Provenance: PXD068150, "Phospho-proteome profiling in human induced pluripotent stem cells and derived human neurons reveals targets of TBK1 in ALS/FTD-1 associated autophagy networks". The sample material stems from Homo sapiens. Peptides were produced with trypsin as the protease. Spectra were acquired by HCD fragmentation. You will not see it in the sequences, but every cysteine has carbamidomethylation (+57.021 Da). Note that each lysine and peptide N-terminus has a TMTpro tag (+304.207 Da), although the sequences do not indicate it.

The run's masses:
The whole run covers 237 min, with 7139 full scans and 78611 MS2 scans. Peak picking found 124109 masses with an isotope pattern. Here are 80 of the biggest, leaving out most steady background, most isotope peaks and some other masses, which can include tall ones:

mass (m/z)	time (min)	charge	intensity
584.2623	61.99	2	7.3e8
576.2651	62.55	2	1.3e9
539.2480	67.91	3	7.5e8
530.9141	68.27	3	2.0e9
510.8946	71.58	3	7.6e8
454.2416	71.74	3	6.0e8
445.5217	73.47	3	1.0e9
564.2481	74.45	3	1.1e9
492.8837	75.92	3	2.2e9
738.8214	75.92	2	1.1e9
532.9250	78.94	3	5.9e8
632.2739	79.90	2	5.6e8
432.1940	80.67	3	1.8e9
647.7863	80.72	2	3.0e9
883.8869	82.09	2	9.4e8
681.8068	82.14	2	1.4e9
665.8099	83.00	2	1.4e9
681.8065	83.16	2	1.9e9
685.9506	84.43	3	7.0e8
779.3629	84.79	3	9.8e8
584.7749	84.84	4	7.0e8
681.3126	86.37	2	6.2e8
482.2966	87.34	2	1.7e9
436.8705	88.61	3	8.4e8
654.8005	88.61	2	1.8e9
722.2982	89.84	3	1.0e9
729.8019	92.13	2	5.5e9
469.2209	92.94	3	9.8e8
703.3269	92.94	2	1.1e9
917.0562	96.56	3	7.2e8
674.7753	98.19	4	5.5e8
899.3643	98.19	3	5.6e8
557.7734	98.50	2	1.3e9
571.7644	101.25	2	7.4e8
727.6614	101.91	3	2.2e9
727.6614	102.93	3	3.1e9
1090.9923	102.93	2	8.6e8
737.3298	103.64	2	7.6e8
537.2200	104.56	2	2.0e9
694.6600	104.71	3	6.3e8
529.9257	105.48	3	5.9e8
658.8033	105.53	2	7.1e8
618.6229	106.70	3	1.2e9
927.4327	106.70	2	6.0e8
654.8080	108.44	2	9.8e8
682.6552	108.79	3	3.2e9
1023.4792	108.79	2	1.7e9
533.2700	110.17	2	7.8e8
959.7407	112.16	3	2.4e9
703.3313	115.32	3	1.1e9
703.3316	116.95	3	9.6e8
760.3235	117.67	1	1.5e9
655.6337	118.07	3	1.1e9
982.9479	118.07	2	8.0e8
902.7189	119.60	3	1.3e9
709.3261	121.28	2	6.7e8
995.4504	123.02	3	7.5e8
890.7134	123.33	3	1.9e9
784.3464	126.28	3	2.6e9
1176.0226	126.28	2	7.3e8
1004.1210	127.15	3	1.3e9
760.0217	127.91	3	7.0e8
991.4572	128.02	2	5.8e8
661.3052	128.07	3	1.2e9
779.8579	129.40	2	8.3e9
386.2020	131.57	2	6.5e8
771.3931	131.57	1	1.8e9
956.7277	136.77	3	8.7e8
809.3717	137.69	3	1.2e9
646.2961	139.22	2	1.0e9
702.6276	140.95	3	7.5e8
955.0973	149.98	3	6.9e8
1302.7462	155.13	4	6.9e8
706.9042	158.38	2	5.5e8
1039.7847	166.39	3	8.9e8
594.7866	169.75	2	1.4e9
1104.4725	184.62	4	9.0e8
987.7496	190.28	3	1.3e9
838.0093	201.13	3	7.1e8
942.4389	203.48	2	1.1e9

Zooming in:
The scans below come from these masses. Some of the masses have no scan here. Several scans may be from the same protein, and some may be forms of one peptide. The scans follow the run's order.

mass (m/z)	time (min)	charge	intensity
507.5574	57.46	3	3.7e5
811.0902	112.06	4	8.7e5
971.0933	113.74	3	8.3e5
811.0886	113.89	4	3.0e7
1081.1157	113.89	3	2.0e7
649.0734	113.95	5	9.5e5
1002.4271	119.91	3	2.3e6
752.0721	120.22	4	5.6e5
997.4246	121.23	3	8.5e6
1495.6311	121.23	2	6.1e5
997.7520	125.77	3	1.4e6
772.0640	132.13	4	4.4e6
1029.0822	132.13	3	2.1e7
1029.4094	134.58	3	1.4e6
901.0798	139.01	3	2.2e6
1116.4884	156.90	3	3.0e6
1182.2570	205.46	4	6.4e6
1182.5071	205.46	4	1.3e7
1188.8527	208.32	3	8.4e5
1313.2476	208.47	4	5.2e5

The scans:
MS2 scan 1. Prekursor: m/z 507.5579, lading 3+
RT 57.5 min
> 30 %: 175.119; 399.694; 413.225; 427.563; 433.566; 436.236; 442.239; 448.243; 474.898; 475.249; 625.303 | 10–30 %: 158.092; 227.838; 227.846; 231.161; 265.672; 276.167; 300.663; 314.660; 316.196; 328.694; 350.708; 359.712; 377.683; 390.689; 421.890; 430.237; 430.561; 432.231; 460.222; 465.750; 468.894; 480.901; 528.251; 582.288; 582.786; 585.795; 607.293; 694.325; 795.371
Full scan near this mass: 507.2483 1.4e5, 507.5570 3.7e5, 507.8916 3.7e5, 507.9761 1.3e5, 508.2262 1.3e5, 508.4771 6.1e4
Candidates: {"RS(+79.97)TS(+79.97)PDHTR": 0.95}
Fragment annotation: y1-NH3 at 158.092, y1 at 175.119, b1++ at 231.161, b2-H3PO4++ at 265.672, y2 at 276.167, b2++ at 314.660, b3-H3PO4++ at 316.196, b4-H3PO4++ at 399.694, y3 at 413.225, precursor-H3PO4+++ at 474.898, y4 at 528.251, y5-H2O at 607.293, y5 at 625.303, y6-H3PO4 at 694.325, y7-H3PO4 at 795.371

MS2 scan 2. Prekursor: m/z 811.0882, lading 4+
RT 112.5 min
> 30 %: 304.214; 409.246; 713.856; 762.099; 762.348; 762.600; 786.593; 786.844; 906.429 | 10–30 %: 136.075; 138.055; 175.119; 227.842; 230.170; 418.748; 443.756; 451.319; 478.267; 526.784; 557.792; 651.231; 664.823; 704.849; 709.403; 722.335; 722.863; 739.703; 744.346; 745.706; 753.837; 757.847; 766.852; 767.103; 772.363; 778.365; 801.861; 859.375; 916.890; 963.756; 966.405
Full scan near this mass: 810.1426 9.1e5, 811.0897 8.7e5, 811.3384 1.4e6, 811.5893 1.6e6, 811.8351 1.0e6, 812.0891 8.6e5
Candidates: {"RQIDS(+79.97)S(+79.97)EEDDDEEDYDNDKR": 0.99}
Fragment annotation: imm Y at 136.075, y1 at 175.119, y2++ at 304.214, b4++ at 409.246, y4++ at 418.748, b5-H3PO4++ at 443.756, y6++ at 557.792, y9++ at 744.346, precursor-H3PO4++++ at 786.593, precursor-H3PO4++++ iso1 at 786.844, y10++ at 801.861, y11++ at 859.375, y12++ at 916.890

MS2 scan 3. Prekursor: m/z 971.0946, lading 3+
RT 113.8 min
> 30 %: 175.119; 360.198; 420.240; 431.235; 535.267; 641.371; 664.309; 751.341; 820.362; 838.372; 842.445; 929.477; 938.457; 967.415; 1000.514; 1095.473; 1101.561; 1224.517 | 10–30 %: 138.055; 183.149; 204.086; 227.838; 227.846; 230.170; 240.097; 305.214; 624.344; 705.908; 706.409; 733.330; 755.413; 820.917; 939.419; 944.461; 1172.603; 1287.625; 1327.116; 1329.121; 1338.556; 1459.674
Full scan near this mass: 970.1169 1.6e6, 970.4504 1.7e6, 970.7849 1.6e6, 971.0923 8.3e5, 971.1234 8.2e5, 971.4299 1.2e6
Candidates: {"N(+0.98)DESSEQENNGDDATASSNPLAGQR": 0.99}
Fragment annotation: y1 at 175.119, whole tag at 305.214, y3 at 360.198, b1 at 420.240, y4 at 431.235, b2 at 535.267, y6-NH3 at 624.344, y6 at 641.371, b3 at 664.309, b4-H2O at 733.330, b4 at 751.341, y7 at 755.413, b5-H2O at 820.362, b5 at 838.372, y8 at 842.445, y9 at 929.477, a6 at 939.419, b6 at 967.415, y10 at 1000.514, b7 at 1095.473, y11 at 1101.561, y12 at 1172.603, b8 at 1224.517, y13 at 1287.625, b9 at 1338.556, y15 at 1459.674

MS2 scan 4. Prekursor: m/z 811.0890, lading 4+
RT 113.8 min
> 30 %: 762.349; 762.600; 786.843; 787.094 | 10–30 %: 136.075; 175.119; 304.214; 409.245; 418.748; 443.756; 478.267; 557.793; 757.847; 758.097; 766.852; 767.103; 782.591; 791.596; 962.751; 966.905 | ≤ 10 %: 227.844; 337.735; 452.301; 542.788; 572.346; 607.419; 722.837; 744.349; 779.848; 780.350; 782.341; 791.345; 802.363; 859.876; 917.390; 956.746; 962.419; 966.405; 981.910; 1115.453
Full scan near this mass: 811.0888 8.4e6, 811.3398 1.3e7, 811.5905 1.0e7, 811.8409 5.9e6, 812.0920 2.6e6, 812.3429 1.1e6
Same precursor as scan 2. Shared peaks include scan 2's b4++, y1, y2++, y4++, y6++ and y9++.
Candidates: {"RQIDS(+79.97)S(+79.97)EEDDDEEDYDNDKR": 0.90}
Fragment annotation: imm Y at 136.075, y1 at 175.119, y2++ at 304.214, b4++ at 409.245, y4++ at 418.748, b5-H3PO4++ at 443.756, y6++ at 557.793, b2-NH3 at 572.346, y2 at 607.419, y9++ at 744.349

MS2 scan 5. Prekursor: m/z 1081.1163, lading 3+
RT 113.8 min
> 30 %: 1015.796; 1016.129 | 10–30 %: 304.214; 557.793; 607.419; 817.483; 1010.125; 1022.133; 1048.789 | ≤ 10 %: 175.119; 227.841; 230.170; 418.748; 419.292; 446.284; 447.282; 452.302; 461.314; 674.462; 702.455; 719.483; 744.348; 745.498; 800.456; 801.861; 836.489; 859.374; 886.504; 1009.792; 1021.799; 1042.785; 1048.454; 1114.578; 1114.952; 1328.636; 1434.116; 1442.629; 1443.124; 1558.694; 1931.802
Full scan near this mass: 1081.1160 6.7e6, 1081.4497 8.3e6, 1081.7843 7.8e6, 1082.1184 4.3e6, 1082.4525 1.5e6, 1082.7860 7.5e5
Same neutral mass as scan 4, at another charge and at about the same time. The peaks in common include scan 4's y1, y2, y2++, y4++, y6++ and y9++.
Candidates: {"RQIDS(+79.97)S(+79.97)EEDDDEEDYDNDKR": 0.99}
Fragment annotation: y1 at 175.119, y2++ at 304.214, y4++ at 418.748, b1 at 461.314, y6++ at 557.793, y2 at 607.419, a3 at 674.462, b3 at 702.455, y9++ at 744.348, b4-NH3 at 800.456, y10++ at 801.861, b4 at 817.483, y4 at 836.489, y11++ at 859.374, b5-H3PO4 at 886.504, precursor-H3PO4+++ at 1048.454, precursor-H3PO4+++ iso1 at 1048.789, y6 at 1114.578

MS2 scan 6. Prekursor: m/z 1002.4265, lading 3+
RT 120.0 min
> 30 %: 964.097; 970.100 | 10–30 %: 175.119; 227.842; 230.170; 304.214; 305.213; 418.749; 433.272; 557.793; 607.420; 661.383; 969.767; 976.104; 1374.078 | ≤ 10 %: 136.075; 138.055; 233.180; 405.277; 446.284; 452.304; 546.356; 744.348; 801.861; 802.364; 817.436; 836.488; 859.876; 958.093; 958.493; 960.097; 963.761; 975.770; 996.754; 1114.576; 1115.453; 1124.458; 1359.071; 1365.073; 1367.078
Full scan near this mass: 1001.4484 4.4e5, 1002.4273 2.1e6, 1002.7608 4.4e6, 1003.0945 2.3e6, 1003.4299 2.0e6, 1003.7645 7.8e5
Compared with scan 2, the neutral mass is about 236.07 Da lighter. Recurring here: that scan's y1, y2++, y4++, y6++, y9++ and y10++.
Candidates: {"QIDSS(+79.97)EEDDDEEDYDNDKR": 0.55, "QIDS(+79.97)SEEDDDEEDYDNDKR": 0.40}
Localization is not certain.
Fragment annotation (first sequence): imm Y at 136.075, y1 at 175.119, y2++ at 304.214, whole tag at 305.213, a1 at 405.277, y4++ at 418.749, b1 at 433.272, b2 at 546.356, y6++ at 557.793, y2 at 607.420, b3 at 661.383, y9++ at 744.348, y10++ at 801.861, y10++ iso1 at 802.364, b5-H3PO4 at 817.436, y4 at 836.488, precursor-H3PO4+++ at 969.767, precursor-NH3+++ at 996.754, y6 at 1114.576, b18-H3PO4++ at 1367.078

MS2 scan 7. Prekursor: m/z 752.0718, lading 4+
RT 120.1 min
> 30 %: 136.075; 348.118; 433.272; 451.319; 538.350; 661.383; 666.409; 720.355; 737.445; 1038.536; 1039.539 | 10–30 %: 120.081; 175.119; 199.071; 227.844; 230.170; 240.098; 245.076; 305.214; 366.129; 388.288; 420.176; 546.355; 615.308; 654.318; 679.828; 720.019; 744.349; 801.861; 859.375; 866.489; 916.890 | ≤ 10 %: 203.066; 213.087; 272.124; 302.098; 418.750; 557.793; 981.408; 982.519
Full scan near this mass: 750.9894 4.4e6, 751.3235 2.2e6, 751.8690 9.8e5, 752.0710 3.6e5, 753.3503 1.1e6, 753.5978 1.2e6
Against scan 2, this peptide measures about 236.07 Da lighter. Shared peaks include that scan's y1, y4++, y6++, y9++, y10++, y11++ and y12++.
Candidates: {"QIDS(+79.97)SEEDDDEEDYDNDKR": 0.50, "QIDSS(+79.97)EEDDDEEDYDNDKR": 0.45}
Localization is not certain.
Fragment annotation (first sequence): imm Y at 136.075, y1 at 175.119, whole tag at 305.214, y4++ at 418.750, b1 at 433.272, b2 at 546.355, y6++ at 557.793, y7++ at 615.308, b3 at 661.383, y8++ at 679.828, y9++ at 744.349, y10++ at 801.861, y11++ at 859.375, y12++ at 916.890, y13++ at 981.408

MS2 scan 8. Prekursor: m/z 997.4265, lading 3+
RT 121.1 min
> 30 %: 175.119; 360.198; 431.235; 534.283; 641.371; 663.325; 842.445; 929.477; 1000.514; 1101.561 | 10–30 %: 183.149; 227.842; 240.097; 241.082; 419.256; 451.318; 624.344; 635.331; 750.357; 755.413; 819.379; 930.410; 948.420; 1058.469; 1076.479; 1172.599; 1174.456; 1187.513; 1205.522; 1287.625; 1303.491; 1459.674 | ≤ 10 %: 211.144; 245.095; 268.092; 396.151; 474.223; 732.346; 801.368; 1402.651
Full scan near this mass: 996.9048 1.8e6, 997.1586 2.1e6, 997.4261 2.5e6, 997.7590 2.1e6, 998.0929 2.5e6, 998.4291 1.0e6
Relative to scan 3, this peptide measures about 79.00 Da heavier. Recurring here: that scan's y7, y8, y9, y10, y11, y12, y13 and y15. Moved by the same mass: that scan's b7 to 1174.456, b8 to 1303.491.
Candidates: {"NDESS(+79.97)EQENNGDDATASSNPLAGQR": 0.95}
Fragment annotation: y1 at 175.119, internal-PL-CO at 183.149, internal-PL at 211.144, y3 at 360.198, b1 at 419.256, y4 at 431.235, b2 at 534.283, y6-NH3 at 624.344, a3 at 635.331, y6 at 641.371, b3 at 663.325, b4-H2O at 732.346, b4 at 750.357, y7 at 755.413, b5-H3PO4 at 819.379, y8 at 842.445, y9 at 929.477, b6-H3PO4 at 948.420, y10 at 1000.514, b7-H3PO4 at 1076.479, y11 at 1101.561, y12 at 1172.599, b7 at 1174.456, b8-H3PO4 at 1205.522, y13 at 1287.625, b8 at 1303.491, y14 at 1402.651, y15 at 1459.674

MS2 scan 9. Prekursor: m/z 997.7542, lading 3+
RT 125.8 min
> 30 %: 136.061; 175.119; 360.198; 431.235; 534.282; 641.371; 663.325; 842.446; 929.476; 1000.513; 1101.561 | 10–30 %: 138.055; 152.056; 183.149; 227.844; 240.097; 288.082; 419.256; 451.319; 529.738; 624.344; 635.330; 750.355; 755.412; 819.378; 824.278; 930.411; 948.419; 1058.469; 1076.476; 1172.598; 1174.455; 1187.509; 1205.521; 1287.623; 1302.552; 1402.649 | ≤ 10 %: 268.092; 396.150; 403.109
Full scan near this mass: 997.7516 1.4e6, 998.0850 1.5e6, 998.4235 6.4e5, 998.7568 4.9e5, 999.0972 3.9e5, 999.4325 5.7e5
Relative to scan 8, the neutral mass is about 0.98 Da heavier. Shared peaks include that scan's y7, y8, y9, y10, y11, y12, y13 and y14.
Candidates: {"NDESS(+79.97)EQENN(+0.98)GDDATASSNPLAGQR": 0.55, "NDESS(+79.97)EQEN(+0.98)NGDDATASSNPLAGQR": 0.15, "NDESS(+79.97)EQENNGDDATASSNPLAGQR via the M+1 peak": 0.15}
Either deamidation, or the instrument picked a heavier isotope.
Fragment annotation (first sequence): y1 at 175.119, internal-N(+0.98)GD at 288.082, y3 at 360.198, internal-N(+0.98)GDD at 403.109, b1 at 419.256, y4 at 431.235, b2 at 534.282, y6-NH3 at 624.344, a3 at 635.330, y6 at 641.371, b3 at 663.325, b4 at 750.355, y7 at 755.412, b5-H3PO4 at 819.378, y8 at 842.446, y9 at 929.476, b6-H3PO4 at 948.419, y10 at 1000.513, b7-H3PO4 at 1076.476, y11 at 1101.561, y12 at 1172.598, b7 at 1174.455, b8-H3PO4 at 1205.521, y13 at 1287.623, y14 at 1402.649

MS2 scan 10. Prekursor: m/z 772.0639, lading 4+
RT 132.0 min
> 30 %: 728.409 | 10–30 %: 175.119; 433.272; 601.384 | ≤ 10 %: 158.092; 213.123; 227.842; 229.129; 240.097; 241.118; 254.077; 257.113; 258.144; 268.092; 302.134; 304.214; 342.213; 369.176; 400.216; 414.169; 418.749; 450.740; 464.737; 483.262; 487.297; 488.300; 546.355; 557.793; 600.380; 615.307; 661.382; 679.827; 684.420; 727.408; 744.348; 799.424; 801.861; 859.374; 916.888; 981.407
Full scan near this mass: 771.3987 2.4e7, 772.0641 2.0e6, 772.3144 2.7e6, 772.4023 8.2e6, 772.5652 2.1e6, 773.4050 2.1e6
Relative to scan 2, this peptide measures about 156.10 Da lighter. The peaks in common include scan 2's y1, y2++, y4++, y6++, y9++, y10++, y11++ and y12++.
Candidates: {"QIDS(+79.97)S(+79.97)EEDDDEEDYDNDKR": 0.99}
Fragment annotation: y1-NH3 at 158.092, y1 at 175.119, y2++ at 304.214, y4++ at 418.749, b1 at 433.272, b2 at 546.355, y6++ at 557.793, y7++ at 615.307, b3 at 661.382, y8++ at 679.827, y9++ at 744.348, y10++ at 801.861, y11++ at 859.374, y12++ at 916.888, y13++ at 981.407

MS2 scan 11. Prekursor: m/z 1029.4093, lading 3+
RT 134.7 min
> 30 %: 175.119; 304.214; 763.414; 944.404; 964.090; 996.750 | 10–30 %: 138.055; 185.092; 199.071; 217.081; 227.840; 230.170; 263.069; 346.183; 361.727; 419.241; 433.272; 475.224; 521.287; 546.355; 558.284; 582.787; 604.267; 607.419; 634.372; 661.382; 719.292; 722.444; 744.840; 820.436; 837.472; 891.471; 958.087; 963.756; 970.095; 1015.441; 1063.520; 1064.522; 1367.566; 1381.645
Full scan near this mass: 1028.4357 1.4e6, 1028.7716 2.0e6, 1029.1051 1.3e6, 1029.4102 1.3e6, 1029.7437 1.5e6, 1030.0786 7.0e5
Candidates: unassigned

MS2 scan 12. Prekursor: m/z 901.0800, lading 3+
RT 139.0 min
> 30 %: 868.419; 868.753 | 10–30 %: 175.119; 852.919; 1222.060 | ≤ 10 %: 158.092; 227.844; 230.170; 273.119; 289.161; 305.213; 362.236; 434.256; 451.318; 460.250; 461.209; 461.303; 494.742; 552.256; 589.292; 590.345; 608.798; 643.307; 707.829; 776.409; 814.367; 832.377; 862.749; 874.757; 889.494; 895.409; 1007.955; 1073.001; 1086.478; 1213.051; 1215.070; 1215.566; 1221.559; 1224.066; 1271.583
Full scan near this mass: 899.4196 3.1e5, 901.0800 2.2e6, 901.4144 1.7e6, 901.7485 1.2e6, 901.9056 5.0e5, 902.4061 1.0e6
Candidates: {"GVEGELGNEES(+79.97)LDRNEEGLDR": 0.99}
Fragment annotation: y1-NH3 at 158.092, y1 at 175.119, y2-NH3 at 273.119, whole tag at 305.213, b1 at 362.236, y4 at 460.250, b2 at 461.303, y8++ at 494.742, y9++ at 552.256, y5 at 589.292, b3 at 590.345, y10++ at 608.798, y11-H3PO4++ at 643.307, y12-H3PO4++ at 707.829, b5 at 776.409, y7-H2O at 814.367, y7 at 832.377, precursor-H3PO4+++ at 868.419, b6 at 889.494, precursor-NH3+++ at 895.409, y9-NH3 at 1086.478, b20-H3PO4++ at 1215.070, b20-H3PO4++ iso1 at 1215.566

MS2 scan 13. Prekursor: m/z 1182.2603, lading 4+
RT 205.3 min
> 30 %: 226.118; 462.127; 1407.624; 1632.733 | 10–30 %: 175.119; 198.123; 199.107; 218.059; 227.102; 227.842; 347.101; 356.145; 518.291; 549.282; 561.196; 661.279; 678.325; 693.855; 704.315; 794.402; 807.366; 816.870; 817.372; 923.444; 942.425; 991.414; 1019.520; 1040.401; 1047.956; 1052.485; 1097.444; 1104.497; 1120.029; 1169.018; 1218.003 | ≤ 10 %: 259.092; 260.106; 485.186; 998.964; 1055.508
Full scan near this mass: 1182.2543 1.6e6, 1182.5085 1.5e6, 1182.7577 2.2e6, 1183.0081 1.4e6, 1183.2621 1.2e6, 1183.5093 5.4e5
Candidates: {"EDEEM(+15.99)KT(+79.97)DS(+79.97)DDLLEVCGEDVPQPEEEEFETIER": 0.90}
Fragment annotation: y1 at 175.119, internal-PQ-CO at 198.123, internal-PE-CO at 199.107, internal-CG at 218.059, internal-PQ at 226.118, internal-PE at 227.102, internal-EE at 259.092, internal-VC at 260.106, internal-CGE at 347.101, internal-PEE at 356.145, internal-CGED at 462.127, internal-PEEE at 485.186, y4 at 518.291, b2 at 549.282, b3 at 678.325, b6++ at 693.855, y11++ at 704.315, y6 at 794.402, b4 at 807.366, y13++ at 816.870, y13++ iso1 at 817.372, y7 at 923.444, b11-H3PO4++ at 991.414, b11++ at 1040.401, b12-H3PO4++ at 1047.956, y8 at 1052.485, b13-H3PO4++ at 1104.497, b14-H3PO4++ at 1169.018, b14++ at 1218.003, y11 at 1407.624, y13 at 1632.733

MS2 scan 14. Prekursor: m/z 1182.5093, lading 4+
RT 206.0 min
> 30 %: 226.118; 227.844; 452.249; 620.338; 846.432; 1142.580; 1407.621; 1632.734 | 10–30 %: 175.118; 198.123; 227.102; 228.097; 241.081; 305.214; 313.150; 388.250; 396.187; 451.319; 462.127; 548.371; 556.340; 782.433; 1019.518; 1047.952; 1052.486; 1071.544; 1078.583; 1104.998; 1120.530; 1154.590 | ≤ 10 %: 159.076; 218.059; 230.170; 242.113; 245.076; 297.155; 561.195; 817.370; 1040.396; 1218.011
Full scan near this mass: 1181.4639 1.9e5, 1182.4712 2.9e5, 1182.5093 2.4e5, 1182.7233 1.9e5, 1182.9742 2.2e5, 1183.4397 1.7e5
Candidates: {"EDEEM(+15.99)KT(+79.97)DS(+79.97)DDLLEVCGEDVPQPEEEEFETIER via the M+1 peak": 0.60}
Fragment annotation: y1 at 175.118, whole tag at 305.214, internal-CGED at 462.127, b11++ at 1040.396, b12-H3PO4++ at 1047.952, y8 at 1052.486, b14++ at 1218.011, y11 at 1407.621, y13 at 1632.734

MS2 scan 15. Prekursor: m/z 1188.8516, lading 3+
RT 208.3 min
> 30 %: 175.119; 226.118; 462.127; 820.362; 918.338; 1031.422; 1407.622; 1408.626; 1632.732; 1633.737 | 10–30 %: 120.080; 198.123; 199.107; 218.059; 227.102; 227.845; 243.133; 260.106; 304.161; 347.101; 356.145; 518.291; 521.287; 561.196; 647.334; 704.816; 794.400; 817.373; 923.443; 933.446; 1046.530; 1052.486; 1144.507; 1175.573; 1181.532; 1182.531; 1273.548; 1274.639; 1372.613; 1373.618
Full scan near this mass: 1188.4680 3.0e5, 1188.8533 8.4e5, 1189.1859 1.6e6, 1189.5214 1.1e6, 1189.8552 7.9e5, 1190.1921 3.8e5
Relative to scan 13, the neutral mass is about 1161.48 Da lighter. The peaks in common include scan 13's y1, y4, y6, y7, y8, y11 and y13.
Candidates: {"TDS(+79.97)DDLLEVCGEDVPQPEEEEFETIER": 0.95}
Fragment annotation: imm F at 120.080, y1 at 175.119, internal-PQ-CO at 198.123, internal-PE-CO at 199.107, internal-CG at 218.059, internal-PQ at 226.118, internal-PE at 227.102, internal-LE at 243.133, internal-VC at 260.106, y2 at 304.161, internal-CGE at 347.101, internal-PEE at 356.145, internal-CGED at 462.127, y4 at 518.291, b2 at 521.287, y5 at 647.334, y6 at 794.400, b5-H3PO4 at 820.362, b5 at 918.338, y7 at 923.443, b6-H3PO4 at 933.446, b6 at 1031.422, b7-H3PO4 at 1046.530, y8 at 1052.486, b7 at 1144.507, b8-H3PO4 at 1175.573, y9 at 1181.532, y9 iso1 at 1182.531, b8 at 1273.548, b9-H3PO4 at 1274.639, b9 at 1372.613, b9 iso1 at 1373.618, y11 at 1407.622, y11 iso1 at 1408.626, y13 at 1632.732, y13 iso1 at 1633.737

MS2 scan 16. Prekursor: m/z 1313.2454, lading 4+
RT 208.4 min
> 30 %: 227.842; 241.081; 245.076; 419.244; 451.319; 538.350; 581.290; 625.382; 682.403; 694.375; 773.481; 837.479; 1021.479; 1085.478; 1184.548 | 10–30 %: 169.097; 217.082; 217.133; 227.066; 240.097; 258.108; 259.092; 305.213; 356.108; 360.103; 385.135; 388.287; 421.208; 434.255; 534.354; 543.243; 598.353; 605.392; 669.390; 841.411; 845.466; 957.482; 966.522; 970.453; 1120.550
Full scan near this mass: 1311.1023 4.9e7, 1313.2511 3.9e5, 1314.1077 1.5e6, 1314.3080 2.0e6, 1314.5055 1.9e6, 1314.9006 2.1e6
Candidates: unassigned

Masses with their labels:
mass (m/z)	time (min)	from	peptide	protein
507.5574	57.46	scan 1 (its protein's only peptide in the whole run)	RS(+79.97)TS(+79.97)PDHTR	AKAP17A (rests on one peptide)
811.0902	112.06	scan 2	RQIDS(+79.97)S(+79.97)EEDDDEEDYDNDKR	CHD1
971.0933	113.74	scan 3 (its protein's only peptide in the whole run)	N(+0.98)DESSEQENNGDDATASSNPLAGQR	PDZRN3 (rests on one peptide)
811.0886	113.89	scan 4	RQIDS(+79.97)S(+79.97)EEDDDEEDYDNDKR	CHD1
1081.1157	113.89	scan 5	RQIDS(+79.97)S(+79.97)EEDDDEEDYDNDKR	CHD1
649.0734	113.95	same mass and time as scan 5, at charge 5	RQIDS(+79.97)S(+79.97)EEDDDEEDYDNDKR	CHD1
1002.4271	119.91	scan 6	QIDSS(+79.97)EEDDDEEDYDNDKR (site uncertain)	CHD1
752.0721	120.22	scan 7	QIDS(+79.97)SEEDDDEEDYDNDKR (site uncertain)	CHD1
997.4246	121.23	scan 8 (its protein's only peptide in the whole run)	NDESS(+79.97)EQENNGDDATASSNPLAGQR	PDZRN3 (rests on one peptide)
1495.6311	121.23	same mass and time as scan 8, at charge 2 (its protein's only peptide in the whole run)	NDESS(+79.97)EQENNGDDATASSNPLAGQR	PDZRN3 (rests on one peptide)
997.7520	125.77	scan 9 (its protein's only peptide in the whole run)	NDESS(+79.97)EQENN(+0.98)GDDATASSNPLAGQR (uncertain)	PDZRN3 (rests on one peptide)
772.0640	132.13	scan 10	QIDS(+79.97)S(+79.97)EEDDDEEDYDNDKR	CHD1
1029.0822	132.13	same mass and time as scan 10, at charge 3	QIDS(+79.97)S(+79.97)EEDDDEEDYDNDKR	CHD1
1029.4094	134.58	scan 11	unknown	-
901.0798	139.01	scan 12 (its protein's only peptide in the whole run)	GVEGELGNEES(+79.97)LDRNEEGLDR	AKAP1 (rests on one peptide)
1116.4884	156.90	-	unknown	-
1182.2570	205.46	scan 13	EDEEM(+15.99)KT(+79.97)DS(+79.97)DDLLEVCGEDVPQPEEEEFETIER	CHD1
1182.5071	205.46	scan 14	EDEEM(+15.99)KT(+79.97)DS(+79.97)DDLLEVCGEDVPQPEEEEFETIER via the M+1 peak (uncertain)	CHD1, if the peptide is right
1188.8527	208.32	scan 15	TDS(+79.97)DDLLEVCGEDVPQPEEEEFETIER	CHD1
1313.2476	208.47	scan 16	unknown	-

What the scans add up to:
- Scans 2, 4, 5, 6, 7, 10, 13 and 15: 4 peptides of Chromodomain-helicase-DNA-binding protein 1 (CHD1, O14646). These scans cover residues 211-230 and 244-276 of its 1710 residues. Scan 14 may belong here too.